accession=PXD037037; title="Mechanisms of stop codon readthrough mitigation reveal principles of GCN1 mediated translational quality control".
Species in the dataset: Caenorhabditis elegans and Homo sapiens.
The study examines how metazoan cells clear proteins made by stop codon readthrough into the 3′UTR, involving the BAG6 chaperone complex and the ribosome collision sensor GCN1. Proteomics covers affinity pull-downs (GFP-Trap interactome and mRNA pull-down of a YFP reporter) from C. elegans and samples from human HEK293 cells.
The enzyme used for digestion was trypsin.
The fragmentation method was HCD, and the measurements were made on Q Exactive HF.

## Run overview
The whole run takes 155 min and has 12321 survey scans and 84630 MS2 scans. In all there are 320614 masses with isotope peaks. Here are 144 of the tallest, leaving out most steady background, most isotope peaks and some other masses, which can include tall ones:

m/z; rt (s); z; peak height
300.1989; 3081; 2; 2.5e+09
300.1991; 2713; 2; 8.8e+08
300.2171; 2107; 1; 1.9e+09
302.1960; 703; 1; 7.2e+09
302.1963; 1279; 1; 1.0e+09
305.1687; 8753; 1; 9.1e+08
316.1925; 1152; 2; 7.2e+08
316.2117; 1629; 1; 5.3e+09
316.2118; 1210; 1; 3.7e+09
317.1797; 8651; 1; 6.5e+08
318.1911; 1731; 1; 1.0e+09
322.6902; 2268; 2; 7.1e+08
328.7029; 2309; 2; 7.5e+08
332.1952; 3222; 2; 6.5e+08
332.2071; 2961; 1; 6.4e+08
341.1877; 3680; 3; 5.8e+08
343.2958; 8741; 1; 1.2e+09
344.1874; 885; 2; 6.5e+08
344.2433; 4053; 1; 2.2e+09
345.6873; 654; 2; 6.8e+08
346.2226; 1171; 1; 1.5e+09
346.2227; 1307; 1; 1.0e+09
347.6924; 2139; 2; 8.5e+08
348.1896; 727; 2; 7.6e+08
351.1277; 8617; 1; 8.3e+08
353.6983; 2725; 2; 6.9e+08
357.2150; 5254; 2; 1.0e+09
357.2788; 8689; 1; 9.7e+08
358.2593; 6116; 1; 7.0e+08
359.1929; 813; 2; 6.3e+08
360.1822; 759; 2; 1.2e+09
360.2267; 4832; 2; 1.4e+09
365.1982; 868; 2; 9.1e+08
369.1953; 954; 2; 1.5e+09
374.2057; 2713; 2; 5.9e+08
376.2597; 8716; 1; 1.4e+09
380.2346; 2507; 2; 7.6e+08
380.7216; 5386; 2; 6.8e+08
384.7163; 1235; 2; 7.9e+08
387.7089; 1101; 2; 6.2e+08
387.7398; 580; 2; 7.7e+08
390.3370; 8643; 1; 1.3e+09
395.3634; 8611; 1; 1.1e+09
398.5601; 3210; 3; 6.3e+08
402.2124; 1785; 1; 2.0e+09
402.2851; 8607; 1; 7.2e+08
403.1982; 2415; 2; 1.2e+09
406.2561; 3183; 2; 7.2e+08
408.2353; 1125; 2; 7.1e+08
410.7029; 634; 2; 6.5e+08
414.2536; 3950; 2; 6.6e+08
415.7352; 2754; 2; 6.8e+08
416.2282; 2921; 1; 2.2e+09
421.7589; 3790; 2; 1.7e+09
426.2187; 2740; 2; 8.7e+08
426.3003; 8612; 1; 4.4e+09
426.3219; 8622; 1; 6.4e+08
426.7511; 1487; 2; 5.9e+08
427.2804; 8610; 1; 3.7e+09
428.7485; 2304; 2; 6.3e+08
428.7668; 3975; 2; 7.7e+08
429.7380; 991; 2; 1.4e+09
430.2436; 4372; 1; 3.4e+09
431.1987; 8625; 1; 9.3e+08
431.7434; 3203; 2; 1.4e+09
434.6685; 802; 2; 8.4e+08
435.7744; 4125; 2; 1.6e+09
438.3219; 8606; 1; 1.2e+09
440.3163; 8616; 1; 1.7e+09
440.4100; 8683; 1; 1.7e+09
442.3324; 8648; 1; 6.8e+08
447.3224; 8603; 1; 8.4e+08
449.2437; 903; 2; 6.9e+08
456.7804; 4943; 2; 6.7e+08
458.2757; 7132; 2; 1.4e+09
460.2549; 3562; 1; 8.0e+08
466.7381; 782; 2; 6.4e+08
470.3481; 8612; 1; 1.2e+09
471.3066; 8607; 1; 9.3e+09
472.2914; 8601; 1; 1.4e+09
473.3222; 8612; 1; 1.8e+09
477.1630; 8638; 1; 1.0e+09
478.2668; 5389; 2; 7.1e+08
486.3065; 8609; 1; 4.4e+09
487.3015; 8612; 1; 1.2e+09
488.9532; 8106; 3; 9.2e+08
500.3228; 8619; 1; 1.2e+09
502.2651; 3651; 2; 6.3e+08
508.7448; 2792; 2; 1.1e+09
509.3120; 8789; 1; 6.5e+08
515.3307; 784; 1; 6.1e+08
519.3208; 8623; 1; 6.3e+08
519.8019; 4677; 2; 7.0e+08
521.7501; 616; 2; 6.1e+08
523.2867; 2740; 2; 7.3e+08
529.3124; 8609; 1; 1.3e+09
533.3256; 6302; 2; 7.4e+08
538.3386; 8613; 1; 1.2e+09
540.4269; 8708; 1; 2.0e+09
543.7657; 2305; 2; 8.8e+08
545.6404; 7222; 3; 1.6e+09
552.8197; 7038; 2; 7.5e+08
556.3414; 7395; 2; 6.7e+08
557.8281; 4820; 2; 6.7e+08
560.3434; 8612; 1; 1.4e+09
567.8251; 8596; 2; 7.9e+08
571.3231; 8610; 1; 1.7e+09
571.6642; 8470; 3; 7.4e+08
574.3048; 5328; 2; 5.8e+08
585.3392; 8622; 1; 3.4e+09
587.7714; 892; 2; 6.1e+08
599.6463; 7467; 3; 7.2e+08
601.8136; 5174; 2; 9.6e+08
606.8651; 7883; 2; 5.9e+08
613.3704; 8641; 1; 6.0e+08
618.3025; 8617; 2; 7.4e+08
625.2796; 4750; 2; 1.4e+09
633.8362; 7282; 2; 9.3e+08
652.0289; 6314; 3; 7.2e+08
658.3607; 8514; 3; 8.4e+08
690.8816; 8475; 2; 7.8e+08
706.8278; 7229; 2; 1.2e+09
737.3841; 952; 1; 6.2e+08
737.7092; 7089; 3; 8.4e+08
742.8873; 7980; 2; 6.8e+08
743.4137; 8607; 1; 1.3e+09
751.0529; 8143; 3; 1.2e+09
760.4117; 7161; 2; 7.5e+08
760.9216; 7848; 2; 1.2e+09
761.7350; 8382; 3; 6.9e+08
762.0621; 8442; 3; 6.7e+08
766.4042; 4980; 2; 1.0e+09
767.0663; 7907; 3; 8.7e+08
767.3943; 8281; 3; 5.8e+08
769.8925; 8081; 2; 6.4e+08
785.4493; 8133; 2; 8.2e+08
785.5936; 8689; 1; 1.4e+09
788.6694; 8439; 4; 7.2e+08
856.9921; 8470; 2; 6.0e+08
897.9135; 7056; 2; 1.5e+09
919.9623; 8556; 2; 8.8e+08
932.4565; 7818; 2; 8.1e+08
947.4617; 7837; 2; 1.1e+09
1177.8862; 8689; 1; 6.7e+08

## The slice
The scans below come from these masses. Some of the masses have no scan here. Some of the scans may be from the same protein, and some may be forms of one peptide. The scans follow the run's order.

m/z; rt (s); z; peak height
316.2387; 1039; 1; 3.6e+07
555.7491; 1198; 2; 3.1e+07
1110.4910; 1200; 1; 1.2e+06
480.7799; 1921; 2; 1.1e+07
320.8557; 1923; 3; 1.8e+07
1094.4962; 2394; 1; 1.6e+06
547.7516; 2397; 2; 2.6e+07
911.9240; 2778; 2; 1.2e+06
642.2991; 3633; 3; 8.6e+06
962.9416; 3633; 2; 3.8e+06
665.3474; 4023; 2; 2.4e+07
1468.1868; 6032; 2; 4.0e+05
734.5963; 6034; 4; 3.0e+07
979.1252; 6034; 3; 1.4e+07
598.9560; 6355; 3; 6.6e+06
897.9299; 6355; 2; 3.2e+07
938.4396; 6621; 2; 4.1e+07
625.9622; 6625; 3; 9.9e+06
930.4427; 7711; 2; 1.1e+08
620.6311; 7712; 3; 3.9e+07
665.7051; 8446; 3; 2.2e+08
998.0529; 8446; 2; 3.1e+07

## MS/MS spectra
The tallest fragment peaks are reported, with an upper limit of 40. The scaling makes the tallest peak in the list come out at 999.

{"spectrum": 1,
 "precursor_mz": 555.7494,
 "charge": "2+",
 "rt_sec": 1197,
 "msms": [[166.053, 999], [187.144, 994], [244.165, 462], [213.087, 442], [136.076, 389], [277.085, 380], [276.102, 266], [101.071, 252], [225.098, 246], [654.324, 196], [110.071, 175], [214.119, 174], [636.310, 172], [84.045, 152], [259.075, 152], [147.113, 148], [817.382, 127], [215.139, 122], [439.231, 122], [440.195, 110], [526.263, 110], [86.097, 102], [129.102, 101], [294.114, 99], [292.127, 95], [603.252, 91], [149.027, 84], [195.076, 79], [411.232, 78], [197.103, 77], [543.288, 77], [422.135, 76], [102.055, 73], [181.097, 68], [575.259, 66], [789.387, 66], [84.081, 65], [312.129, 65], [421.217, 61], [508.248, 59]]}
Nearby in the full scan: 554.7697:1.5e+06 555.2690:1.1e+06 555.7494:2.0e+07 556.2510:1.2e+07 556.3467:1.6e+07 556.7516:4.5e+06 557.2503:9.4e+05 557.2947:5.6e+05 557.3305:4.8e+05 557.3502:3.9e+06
Proposed sequence: TISHSQYQM(+15.99)
How sure: very high
Source protein: Vitellogenin-5 (vit-5, P06125) (or a close relative)
Peak labels: y_1 at 166.053 | y_2 at 294.114 | b_2 at 215.139 | b_4 at 439.231 | b_5 at 526.263 | b_6 at 654.324 | b_7 at 817.382 | y_1-64 at 102.055 | y_2-18 at 276.102 | y_2-17 at 277.085 | b_4-18 at 421.217 | b_5-18 at 508.248 | b_6-18 at 636.310 | a_2 at 187.144 | a_4 at 411.232 | a_7 at 789.387 | int SH-28 at 197.103 | int SH at 225.098 | int QY at 292.127 | int SHS at 312.129 | imm. Q-17 at 84.045 | imm. L/I at 86.097 | imm. Q at 101.071 | imm. H at 110.071 | imm. Y at 136.076

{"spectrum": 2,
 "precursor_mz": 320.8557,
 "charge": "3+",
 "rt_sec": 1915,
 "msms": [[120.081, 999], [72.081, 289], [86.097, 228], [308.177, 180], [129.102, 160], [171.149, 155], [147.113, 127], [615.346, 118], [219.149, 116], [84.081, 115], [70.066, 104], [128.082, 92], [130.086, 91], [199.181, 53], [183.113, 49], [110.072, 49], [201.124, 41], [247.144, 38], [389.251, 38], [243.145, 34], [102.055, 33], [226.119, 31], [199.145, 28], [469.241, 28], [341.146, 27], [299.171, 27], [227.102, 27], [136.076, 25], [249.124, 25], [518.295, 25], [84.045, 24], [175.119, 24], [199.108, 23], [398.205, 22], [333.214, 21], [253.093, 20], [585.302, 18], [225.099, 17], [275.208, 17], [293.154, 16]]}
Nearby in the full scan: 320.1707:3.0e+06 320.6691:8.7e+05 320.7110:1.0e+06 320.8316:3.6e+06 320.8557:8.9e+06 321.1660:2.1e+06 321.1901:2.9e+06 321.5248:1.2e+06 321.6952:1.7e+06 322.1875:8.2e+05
Proposed sequence: FVVPENKK
How sure: very high
Source protein: Vitellogenin-5 (vit-5, P06125) (or a close relative)
Peak labels: y_1 at 147.113 | y_2 at 275.208 | y_3 at 389.251 | y_4 at 518.295 | y_5 at 615.346 | y_5^2 at 308.177 | b_2 at 247.144 | y_1-18 at 129.102 | y_1-17 at 130.086 | y_5-18^2 at 299.171 | a_2 at 219.149 | int VV-28 at 171.149 | int PE-28 at 199.108 | int VV at 199.145 | int PE at 227.102 | int NK at 243.145 | int PEN at 341.146 | int PENK at 469.241 | imm. P at 70.066 | imm. V at 72.081 | imm. E-18 at 84.045 | imm. K-17 at 84.081 | imm. E at 102.055 | imm. F at 120.081

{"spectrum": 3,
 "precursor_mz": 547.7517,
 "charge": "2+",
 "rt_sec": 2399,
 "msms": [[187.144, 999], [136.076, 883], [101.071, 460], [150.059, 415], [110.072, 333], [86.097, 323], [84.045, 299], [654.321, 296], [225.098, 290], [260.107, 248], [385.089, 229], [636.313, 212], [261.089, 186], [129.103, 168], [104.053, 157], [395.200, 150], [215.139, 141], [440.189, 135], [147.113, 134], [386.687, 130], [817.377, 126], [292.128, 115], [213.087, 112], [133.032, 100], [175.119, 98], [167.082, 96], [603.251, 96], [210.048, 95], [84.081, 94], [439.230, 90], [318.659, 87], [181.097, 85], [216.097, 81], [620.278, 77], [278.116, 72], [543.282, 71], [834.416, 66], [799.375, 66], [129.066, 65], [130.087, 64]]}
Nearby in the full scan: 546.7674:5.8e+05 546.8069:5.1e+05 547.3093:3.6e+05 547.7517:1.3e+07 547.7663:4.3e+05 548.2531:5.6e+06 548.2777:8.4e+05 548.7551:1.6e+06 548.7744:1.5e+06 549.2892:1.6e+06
Compared with scan 1, this peptide measures about 16.00 Da lighter. Shared peaks include that scan's b_2, b_4, b_6 and b_7. Moved by the same mass: scan 1's y_1 to 150.059, y_2 to 278.116.
Proposed sequence: TISHSQYQM
How sure: very high
Source protein: Vitellogenin-5 (vit-5, P06125) (or a close relative)
Peak labels: y_1 at 150.059 | y_2 at 278.116 | b_2 at 215.139 | b_4 at 439.230 | b_6 at 654.321 | b_7 at 817.377 | y_2-18 at 260.107 | y_2-17 at 261.089 | b_6-18 at 636.313 | b_6-18^2 at 318.659 | b_7-18 at 799.375 | a_2 at 187.144 | int SQ at 216.097 | int SH at 225.098 | int QY at 292.128 | int SHSQ at 440.189 | imm. Q-17 at 84.045 | imm. L/I at 86.097 | imm. Q at 101.071 | imm. M at 104.053 | imm. H at 110.072 | imm. Y at 136.076

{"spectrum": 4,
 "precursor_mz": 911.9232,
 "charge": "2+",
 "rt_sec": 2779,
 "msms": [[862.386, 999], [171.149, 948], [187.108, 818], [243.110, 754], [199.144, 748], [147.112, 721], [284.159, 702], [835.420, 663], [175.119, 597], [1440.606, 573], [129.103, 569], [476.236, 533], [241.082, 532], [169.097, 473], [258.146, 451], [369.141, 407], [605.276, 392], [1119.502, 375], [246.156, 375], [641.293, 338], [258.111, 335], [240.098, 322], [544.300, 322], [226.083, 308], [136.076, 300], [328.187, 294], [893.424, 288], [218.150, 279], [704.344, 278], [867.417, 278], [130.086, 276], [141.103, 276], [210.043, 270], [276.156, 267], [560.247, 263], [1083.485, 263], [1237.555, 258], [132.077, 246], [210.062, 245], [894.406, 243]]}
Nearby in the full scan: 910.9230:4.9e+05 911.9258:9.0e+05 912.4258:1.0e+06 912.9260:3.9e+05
Proposed sequence: VPK(+58.01)NQDSEYVEAEEK
How sure: moderate
Source protein: Vitellogenin-5 (vit-5, P06125) (or a close relative), if the peptide is right
Peak labels: y_1 at 147.112 | y_2 at 276.156 | y_4 at 476.236 | y_5 at 605.276 | y_6 at 704.344 | y_7 at 867.417 | y_9 at 1083.485 | y_12 at 1440.606 | y_14^2 at 862.386 | b_9 at 1119.502 | b_9^2 at 560.247 | y_1-18 at 129.103 | y_1-17 at 130.086 | y_2-18 at 258.146 | int PK(+58.01)NQD at 641.293 | imm. Y at 136.076

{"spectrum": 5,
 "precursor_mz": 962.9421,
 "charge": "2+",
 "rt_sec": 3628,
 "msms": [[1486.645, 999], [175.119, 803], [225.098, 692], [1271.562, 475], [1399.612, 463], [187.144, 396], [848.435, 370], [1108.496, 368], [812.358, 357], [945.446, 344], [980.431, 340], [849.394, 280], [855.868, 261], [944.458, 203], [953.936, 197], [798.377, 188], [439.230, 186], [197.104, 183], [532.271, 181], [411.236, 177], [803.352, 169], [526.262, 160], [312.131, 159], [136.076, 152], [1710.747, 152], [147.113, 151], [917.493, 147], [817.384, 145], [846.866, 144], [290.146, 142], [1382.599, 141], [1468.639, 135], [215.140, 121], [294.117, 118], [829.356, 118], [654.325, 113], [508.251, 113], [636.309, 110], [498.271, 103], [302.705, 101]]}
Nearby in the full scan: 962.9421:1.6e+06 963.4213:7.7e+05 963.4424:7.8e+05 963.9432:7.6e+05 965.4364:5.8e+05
Against scan 3, this peptide measures about 830.38 Da heavier. Shared peaks include scan 3's b_2, b_4, b_6 and b_7. Shifted by that mass: scan 3's y_1 to 980.431 (y_8 here), y_2 to 1108.496 (y_9 here).
Proposed sequence: TISHSQYQMSTEEIDR
How sure: very high
Source protein: Vitellogenin-5 (vit-5, P06125) (or a close relative)
Peak labels: y_1 at 175.119 | y_2 at 290.146 | y_4 at 532.271 | y_7 at 849.394 | y_8 at 980.431 | y_9 at 1108.496 | y_10 at 1271.562 | y_11 at 1399.612 | y_12 at 1486.645 | y_13^2 at 812.358 | y_14 at 1710.747 | y_14^2 at 855.868 | b_2 at 215.140 | b_4 at 439.230 | b_5 at 526.262 | b_6 at 654.325 | b_7 at 817.384 | b_8 at 945.446 | y_11-17 at 1382.599 | y_12-18 at 1468.639 | y_13-18^2 at 803.352 | y_14-18^2 at 846.866 | b_5-18 at 508.251 | b_6-18 at 636.309 | a_2 at 187.144 | a_4 at 411.236 | a_5 at 498.271 | parent-18^2 at 953.936 | int SH-28 at 197.104 | int SH at 225.098 | int SHS at 312.131 | imm. Y at 136.076

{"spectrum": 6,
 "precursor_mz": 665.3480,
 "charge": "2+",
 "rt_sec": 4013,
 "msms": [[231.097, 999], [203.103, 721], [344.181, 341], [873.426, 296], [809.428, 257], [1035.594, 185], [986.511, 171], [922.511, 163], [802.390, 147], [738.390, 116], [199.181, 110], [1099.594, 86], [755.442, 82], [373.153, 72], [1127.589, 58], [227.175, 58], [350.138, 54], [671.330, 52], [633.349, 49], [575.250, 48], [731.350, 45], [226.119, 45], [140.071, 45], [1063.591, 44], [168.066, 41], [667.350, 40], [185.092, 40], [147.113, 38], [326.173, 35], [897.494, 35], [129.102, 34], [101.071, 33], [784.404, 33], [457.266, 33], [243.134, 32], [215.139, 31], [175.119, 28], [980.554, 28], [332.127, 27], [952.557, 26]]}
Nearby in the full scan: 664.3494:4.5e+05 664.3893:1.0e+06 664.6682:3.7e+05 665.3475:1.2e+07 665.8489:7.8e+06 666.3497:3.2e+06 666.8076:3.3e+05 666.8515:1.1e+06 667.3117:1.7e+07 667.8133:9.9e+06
Proposed sequence: TELLAARPQM(+15.99)PS
How sure: very high
Source protein: Vitellogenin-5 (vit-5, P06125) (or a close relative)
Peak labels: y_2 at 203.103 | y_3 at 350.138 | y_5 at 575.250 | y_6 at 731.350 | y_7 at 802.390 | y_8 at 873.426 | y_9 at 986.511 | y_10 at 1099.594 | b_2 at 231.097 | b_3 at 344.181 | b_4 at 457.266 | b_7 at 755.442 | b_9 at 980.554 | b_10 at 1127.589 | y_2-18 at 185.092 | y_3-18 at 332.127 | y_6-64 at 667.350 | y_7-64 at 738.390 | y_8-64 at 809.428 | y_9-64 at 922.511 | y_10-64 at 1035.594 | b_3-18 at 326.173 | b_10-64 at 1063.591 | a_9 at 952.557 | parent-64^2 at 633.349 | int LL-28 at 199.181 | int EL-28 at 215.139 | int PQ at 226.119 | int LL at 227.175 | int EL at 243.134 | int PQM(+15.99) at 373.153 | imm. Q at 101.071

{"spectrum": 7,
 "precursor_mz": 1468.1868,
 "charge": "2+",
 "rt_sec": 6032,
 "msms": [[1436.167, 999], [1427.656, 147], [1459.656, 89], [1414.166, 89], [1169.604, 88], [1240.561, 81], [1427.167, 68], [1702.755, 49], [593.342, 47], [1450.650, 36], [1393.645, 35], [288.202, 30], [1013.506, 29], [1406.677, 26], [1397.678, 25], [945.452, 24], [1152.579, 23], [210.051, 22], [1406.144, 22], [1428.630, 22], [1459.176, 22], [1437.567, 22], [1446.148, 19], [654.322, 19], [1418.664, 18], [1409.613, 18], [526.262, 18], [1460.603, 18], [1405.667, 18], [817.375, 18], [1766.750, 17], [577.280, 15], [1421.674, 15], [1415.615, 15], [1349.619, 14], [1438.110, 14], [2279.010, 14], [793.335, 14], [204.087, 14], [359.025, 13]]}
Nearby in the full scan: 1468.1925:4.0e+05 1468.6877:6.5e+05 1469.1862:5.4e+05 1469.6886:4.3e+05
Against scan 1, the neutral mass is about 1824.87 Da heavier. Shared peaks include scan 1's b_5, b_6 and b_7.
Proposed sequence: TISHSQYQM(+15.99)STEEIDRQYETFGLR
How sure: high
Source protein: Vitellogenin-5 (vit-5, P06125) (or a close relative)
Peak labels: y_2 at 288.202 | y_5 at 593.342 | y_8 at 1013.506 | y_9 at 1169.604 | b_5 at 526.262 | b_6 at 654.322 | b_7 at 817.375 | b_8 at 945.452 | b_12 at 1409.613 | b_15 at 1766.750 | y_9-17 at 1152.579 | y_20-17^2 at 1240.561 | b_15-64 at 1702.755 | b_19-64 at 2279.010 | parent-18^2 at 1459.176 | parent-17^2 at 1459.656

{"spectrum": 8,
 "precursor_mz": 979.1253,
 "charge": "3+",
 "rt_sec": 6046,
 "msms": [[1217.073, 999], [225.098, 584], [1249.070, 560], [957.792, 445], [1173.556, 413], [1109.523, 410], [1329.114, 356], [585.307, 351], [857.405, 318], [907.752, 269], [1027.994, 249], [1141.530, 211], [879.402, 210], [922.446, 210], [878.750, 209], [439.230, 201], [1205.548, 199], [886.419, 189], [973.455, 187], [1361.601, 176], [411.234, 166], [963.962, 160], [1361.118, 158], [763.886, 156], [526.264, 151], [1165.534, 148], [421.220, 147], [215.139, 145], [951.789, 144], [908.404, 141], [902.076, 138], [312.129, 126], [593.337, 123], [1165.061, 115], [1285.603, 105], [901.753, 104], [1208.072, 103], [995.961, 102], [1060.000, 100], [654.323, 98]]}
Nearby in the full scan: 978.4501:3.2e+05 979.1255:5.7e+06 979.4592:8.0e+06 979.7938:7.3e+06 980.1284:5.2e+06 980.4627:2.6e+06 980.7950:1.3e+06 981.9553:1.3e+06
The same neutral mass as scan 7, in a different charge state and at about the same time. Shared peaks include scan 7's b_5, b_6 and y_5.
Proposed sequence: TISHSQYQM(+15.99)STEEIDRQYETFGLR
How sure: high
Source protein: Vitellogenin-5 (vit-5, P06125) (or a close relative)
Peak labels: y_5 at 593.337 | y_9^2 at 585.307 | y_12^2 at 763.886 | y_15^2 at 922.446 | y_16^2 at 995.961 | y_17^2 at 1060.000 | y_18^2 at 1141.530 | y_19^2 at 1205.548 | y_20^2 at 1249.070 | y_22^2 at 1361.118 | y_22^3 at 907.752 | b_2 at 215.139 | b_4 at 439.230 | b_5 at 526.264 | b_6 at 654.323 | y_16-64^2 at 963.962 | y_17-64^2 at 1027.994 | y_18-64^2 at 1109.523 | y_19-64^2 at 1173.556 | y_20-64^2 at 1217.073 | y_22-64^2 at 1329.114 | b_4-18 at 421.220 | a_4 at 411.234 | parent-64^3 at 957.792 | parent-17^3 at 973.455 | int SHS at 312.129

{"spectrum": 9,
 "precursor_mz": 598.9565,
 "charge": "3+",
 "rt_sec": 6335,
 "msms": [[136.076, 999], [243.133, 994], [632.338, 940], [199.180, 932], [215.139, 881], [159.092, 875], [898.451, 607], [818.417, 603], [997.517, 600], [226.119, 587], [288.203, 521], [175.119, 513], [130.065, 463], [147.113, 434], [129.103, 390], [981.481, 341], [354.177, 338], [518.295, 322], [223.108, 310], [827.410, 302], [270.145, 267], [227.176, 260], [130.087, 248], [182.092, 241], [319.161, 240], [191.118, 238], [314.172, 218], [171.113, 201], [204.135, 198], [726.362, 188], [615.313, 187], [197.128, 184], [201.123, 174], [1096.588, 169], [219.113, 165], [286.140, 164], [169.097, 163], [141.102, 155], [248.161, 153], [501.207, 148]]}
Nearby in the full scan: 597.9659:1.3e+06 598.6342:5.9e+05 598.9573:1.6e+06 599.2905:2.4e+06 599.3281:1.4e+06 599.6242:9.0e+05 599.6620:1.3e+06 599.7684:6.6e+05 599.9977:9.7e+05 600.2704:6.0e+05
Proposed sequence: LEAPQQM(+15.99)YWNTELR
How sure: very high
Source protein: Vitellogenin-5 (vit-5, P06125) (or a close relative)
Peak labels: y_1 at 175.119 | y_2 at 288.203 | y_4 at 518.295 | y_5 at 632.338 | y_6 at 818.417 | y_7 at 981.481 | b_2 at 243.133 | b_3 at 314.172 | y_5-17 at 615.313 | a_2 at 215.139 | int AP-28 at 141.102 | int AP at 169.097 | int PQ at 226.119 | int PQQ at 354.177 | imm. Y at 136.076 | imm. W at 159.092

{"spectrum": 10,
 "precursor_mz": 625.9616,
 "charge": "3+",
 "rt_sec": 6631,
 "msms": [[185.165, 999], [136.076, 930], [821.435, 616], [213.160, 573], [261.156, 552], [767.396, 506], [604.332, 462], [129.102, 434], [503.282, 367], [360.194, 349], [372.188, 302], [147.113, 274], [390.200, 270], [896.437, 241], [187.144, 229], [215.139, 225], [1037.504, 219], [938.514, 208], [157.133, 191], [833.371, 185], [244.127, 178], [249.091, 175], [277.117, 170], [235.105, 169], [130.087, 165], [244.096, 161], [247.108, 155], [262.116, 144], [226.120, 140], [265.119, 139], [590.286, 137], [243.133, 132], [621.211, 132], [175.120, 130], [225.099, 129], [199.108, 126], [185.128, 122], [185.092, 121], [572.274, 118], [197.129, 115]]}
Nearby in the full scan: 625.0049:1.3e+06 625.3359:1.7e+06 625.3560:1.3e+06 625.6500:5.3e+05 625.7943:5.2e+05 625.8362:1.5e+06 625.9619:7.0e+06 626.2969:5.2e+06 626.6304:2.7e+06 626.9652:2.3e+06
Proposed sequence: VLM(+15.99)TEQDFEYTLENK
How sure: very high
Source protein: Vitellogenin-5 (vit-5, P06125)
Peak labels: y_1 at 147.113 | y_2 at 261.156 | y_3 at 390.200 | y_4 at 503.282 | y_5 at 604.332 | y_6 at 767.396 | y_7 at 896.437 | b_2 at 213.160 | b_3 at 360.194 | b_5 at 590.286 | b_7 at 833.371 | y_1-18 at 129.102 | y_1-17 at 130.087 | y_2-17 at 244.127 | y_3-18 at 372.188 | b_5-18 at 572.274 | a_2 at 185.165 | int TL-28 at 187.144 | int TL-18 at 197.129 | int TL at 215.139 | int LE at 243.133 | int YT-18 at 247.108 | int M(+15.99)T at 249.091 | int YT at 265.119 | int FE at 277.117 | imm. Y at 136.076

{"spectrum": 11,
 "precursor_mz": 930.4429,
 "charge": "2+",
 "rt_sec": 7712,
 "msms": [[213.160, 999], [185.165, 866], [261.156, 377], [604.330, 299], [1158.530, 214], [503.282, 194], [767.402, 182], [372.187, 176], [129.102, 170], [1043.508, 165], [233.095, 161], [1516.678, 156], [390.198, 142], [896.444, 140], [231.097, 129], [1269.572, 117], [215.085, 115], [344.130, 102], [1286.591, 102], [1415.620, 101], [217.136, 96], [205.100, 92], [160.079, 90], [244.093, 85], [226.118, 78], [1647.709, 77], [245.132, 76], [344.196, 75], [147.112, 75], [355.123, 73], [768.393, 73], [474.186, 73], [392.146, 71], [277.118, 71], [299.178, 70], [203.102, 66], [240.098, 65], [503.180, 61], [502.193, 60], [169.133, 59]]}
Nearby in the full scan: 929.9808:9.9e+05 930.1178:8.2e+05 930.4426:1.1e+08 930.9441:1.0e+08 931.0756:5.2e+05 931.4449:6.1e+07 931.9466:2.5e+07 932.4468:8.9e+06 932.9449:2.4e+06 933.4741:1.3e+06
Compared with scan 10, the neutral mass is about 15.99 Da lighter. Recurring here: scan 10's b_2, y_1, y_2, y_3, y_4, y_5 and y_7. Moved by the same mass: scan 10's b_3 to 344.196.
Proposed sequence: VLMTEQDFEYTLENK
How sure: very high
Source protein: Vitellogenin-5 (vit-5, P06125)
Peak labels: y_1 at 147.112 | y_2 at 261.156 | y_3 at 390.198 | y_4 at 503.282 | y_5 at 604.330 | y_7 at 896.444 | y_8 at 1043.508 | y_9 at 1158.530 | y_10 at 1286.591 | y_11 at 1415.620 | y_12 at 1516.678 | y_13 at 1647.709 | b_2 at 213.160 | b_3 at 344.196 | y_1-18 at 129.102 | y_3-18 at 372.187 | y_10-17 at 1269.572 | a_2 at 185.165 | int TE-28 at 203.102 | int MT-28 at 205.100 | int MT-18 at 215.085 | int LM-28 at 217.136 | int TE at 231.097 | int MT at 233.095 | int QD at 244.093 | int LM at 245.132 | int FE at 277.118 | int DFE at 392.146 | int TEQD at 474.186

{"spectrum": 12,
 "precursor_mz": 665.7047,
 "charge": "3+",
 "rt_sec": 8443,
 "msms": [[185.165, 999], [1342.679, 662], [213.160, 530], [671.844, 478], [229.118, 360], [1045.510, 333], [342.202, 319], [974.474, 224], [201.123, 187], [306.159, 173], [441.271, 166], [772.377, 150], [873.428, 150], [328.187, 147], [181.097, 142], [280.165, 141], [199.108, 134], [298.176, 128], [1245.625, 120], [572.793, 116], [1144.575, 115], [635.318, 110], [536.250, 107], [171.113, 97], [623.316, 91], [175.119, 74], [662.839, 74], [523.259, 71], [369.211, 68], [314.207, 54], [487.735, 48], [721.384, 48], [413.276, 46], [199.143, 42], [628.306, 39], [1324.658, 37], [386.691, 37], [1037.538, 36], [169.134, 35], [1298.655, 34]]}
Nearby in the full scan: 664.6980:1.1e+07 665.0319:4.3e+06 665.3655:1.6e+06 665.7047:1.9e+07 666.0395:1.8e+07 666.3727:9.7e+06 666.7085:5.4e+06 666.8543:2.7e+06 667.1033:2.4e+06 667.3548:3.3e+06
Proposed sequence: LVLDIVPTVATTHVTEMR
How sure: very high
Source protein: Vitellogenin-5 (vit-5, P06125) (or a close relative)
Peak labels: y_1 at 175.119 | y_2 at 306.159 | y_4 at 536.250 | y_5 at 635.318 | y_6 at 772.377 | y_6^2 at 386.691 | y_7 at 873.428 | y_8 at 974.474 | y_8^2 at 487.735 | y_9 at 1045.510 | y_9^2 at 523.259 | y_10 at 1144.575 | y_10^2 at 572.793 | y_11 at 1245.625 | y_11^2 at 623.316 | y_12 at 1342.679 | y_12^2 at 671.844 | y_13^2 at 721.384 | b_2 at 213.160 | b_4 at 441.271 | y_12-18 at 1324.658 | y_12-18^2 at 662.839 | a_2 at 185.165 | a_4 at 413.276 | int VA at 171.113 | int PT-18 at 181.097 | int PT at 199.108 | int TV at 201.123 | int LD at 229.118 | int VPT-18 at 280.165 | int VPT at 298.176 | int VLD at 328.187 | int LDI at 342.202 | int PTVA at 369.211

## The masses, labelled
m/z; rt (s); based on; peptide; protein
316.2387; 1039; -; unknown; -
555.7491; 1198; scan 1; TISHSQYQM(+15.99); vit-5 (or a close relative)
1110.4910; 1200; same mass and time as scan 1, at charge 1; TISHSQYQM(+15.99); vit-5 (or a close relative)
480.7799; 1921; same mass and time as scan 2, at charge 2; FVVPENKK; vit-5 (or a close relative)
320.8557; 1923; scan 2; FVVPENKK; vit-5 (or a close relative)
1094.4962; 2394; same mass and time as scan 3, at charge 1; TISHSQYQM; vit-5 (or a close relative)
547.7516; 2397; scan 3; TISHSQYQM; vit-5 (or a close relative)
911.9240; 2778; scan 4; VPK(+58.01)NQDSEYVEAEEK (uncertain); vit-5 (or a close relative), if the peptide is right
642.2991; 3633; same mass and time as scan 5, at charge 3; TISHSQYQMSTEEIDR; vit-5 (or a close relative)
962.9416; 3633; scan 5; TISHSQYQMSTEEIDR; vit-5 (or a close relative)
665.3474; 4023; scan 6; TELLAARPQM(+15.99)PS; vit-5 (or a close relative)
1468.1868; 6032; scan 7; TISHSQYQM(+15.99)STEEIDRQYETFGLR; vit-5 (or a close relative)
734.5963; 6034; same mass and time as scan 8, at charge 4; TISHSQYQM(+15.99)STEEIDRQYETFGLR; vit-5 (or a close relative)
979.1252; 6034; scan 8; TISHSQYQM(+15.99)STEEIDRQYETFGLR; vit-5 (or a close relative)
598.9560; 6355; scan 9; LEAPQQM(+15.99)YWNTELR; vit-5 (or a close relative)
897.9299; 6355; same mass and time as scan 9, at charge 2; LEAPQQM(+15.99)YWNTELR; vit-5 (or a close relative)
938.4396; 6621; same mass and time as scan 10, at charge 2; VLM(+15.99)TEQDFEYTLENK; vit-5
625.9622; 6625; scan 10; VLM(+15.99)TEQDFEYTLENK; vit-5
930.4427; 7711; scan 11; VLMTEQDFEYTLENK; vit-5
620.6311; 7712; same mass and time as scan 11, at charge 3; VLMTEQDFEYTLENK; vit-5
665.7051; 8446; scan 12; LVLDIVPTVATTHVTEMR; vit-5 (or a close relative)
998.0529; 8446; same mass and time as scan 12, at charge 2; LVLDIVPTVATTHVTEMR; vit-5 (or a close relative)

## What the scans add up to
- Scans 1, 2, 3, 5, 6, 7, 8, 9, 10, 11 and 12: 8 peptides of Vitellogenin-5 (vit-5, P06125). These scans cover residues 866-883, 924-931, 961-984, 1000-1014, 1082-1095 and 1127-1138 of its 1603 residues. 7 of the peptides could also come from a close relative. Scan 4 may belong here too.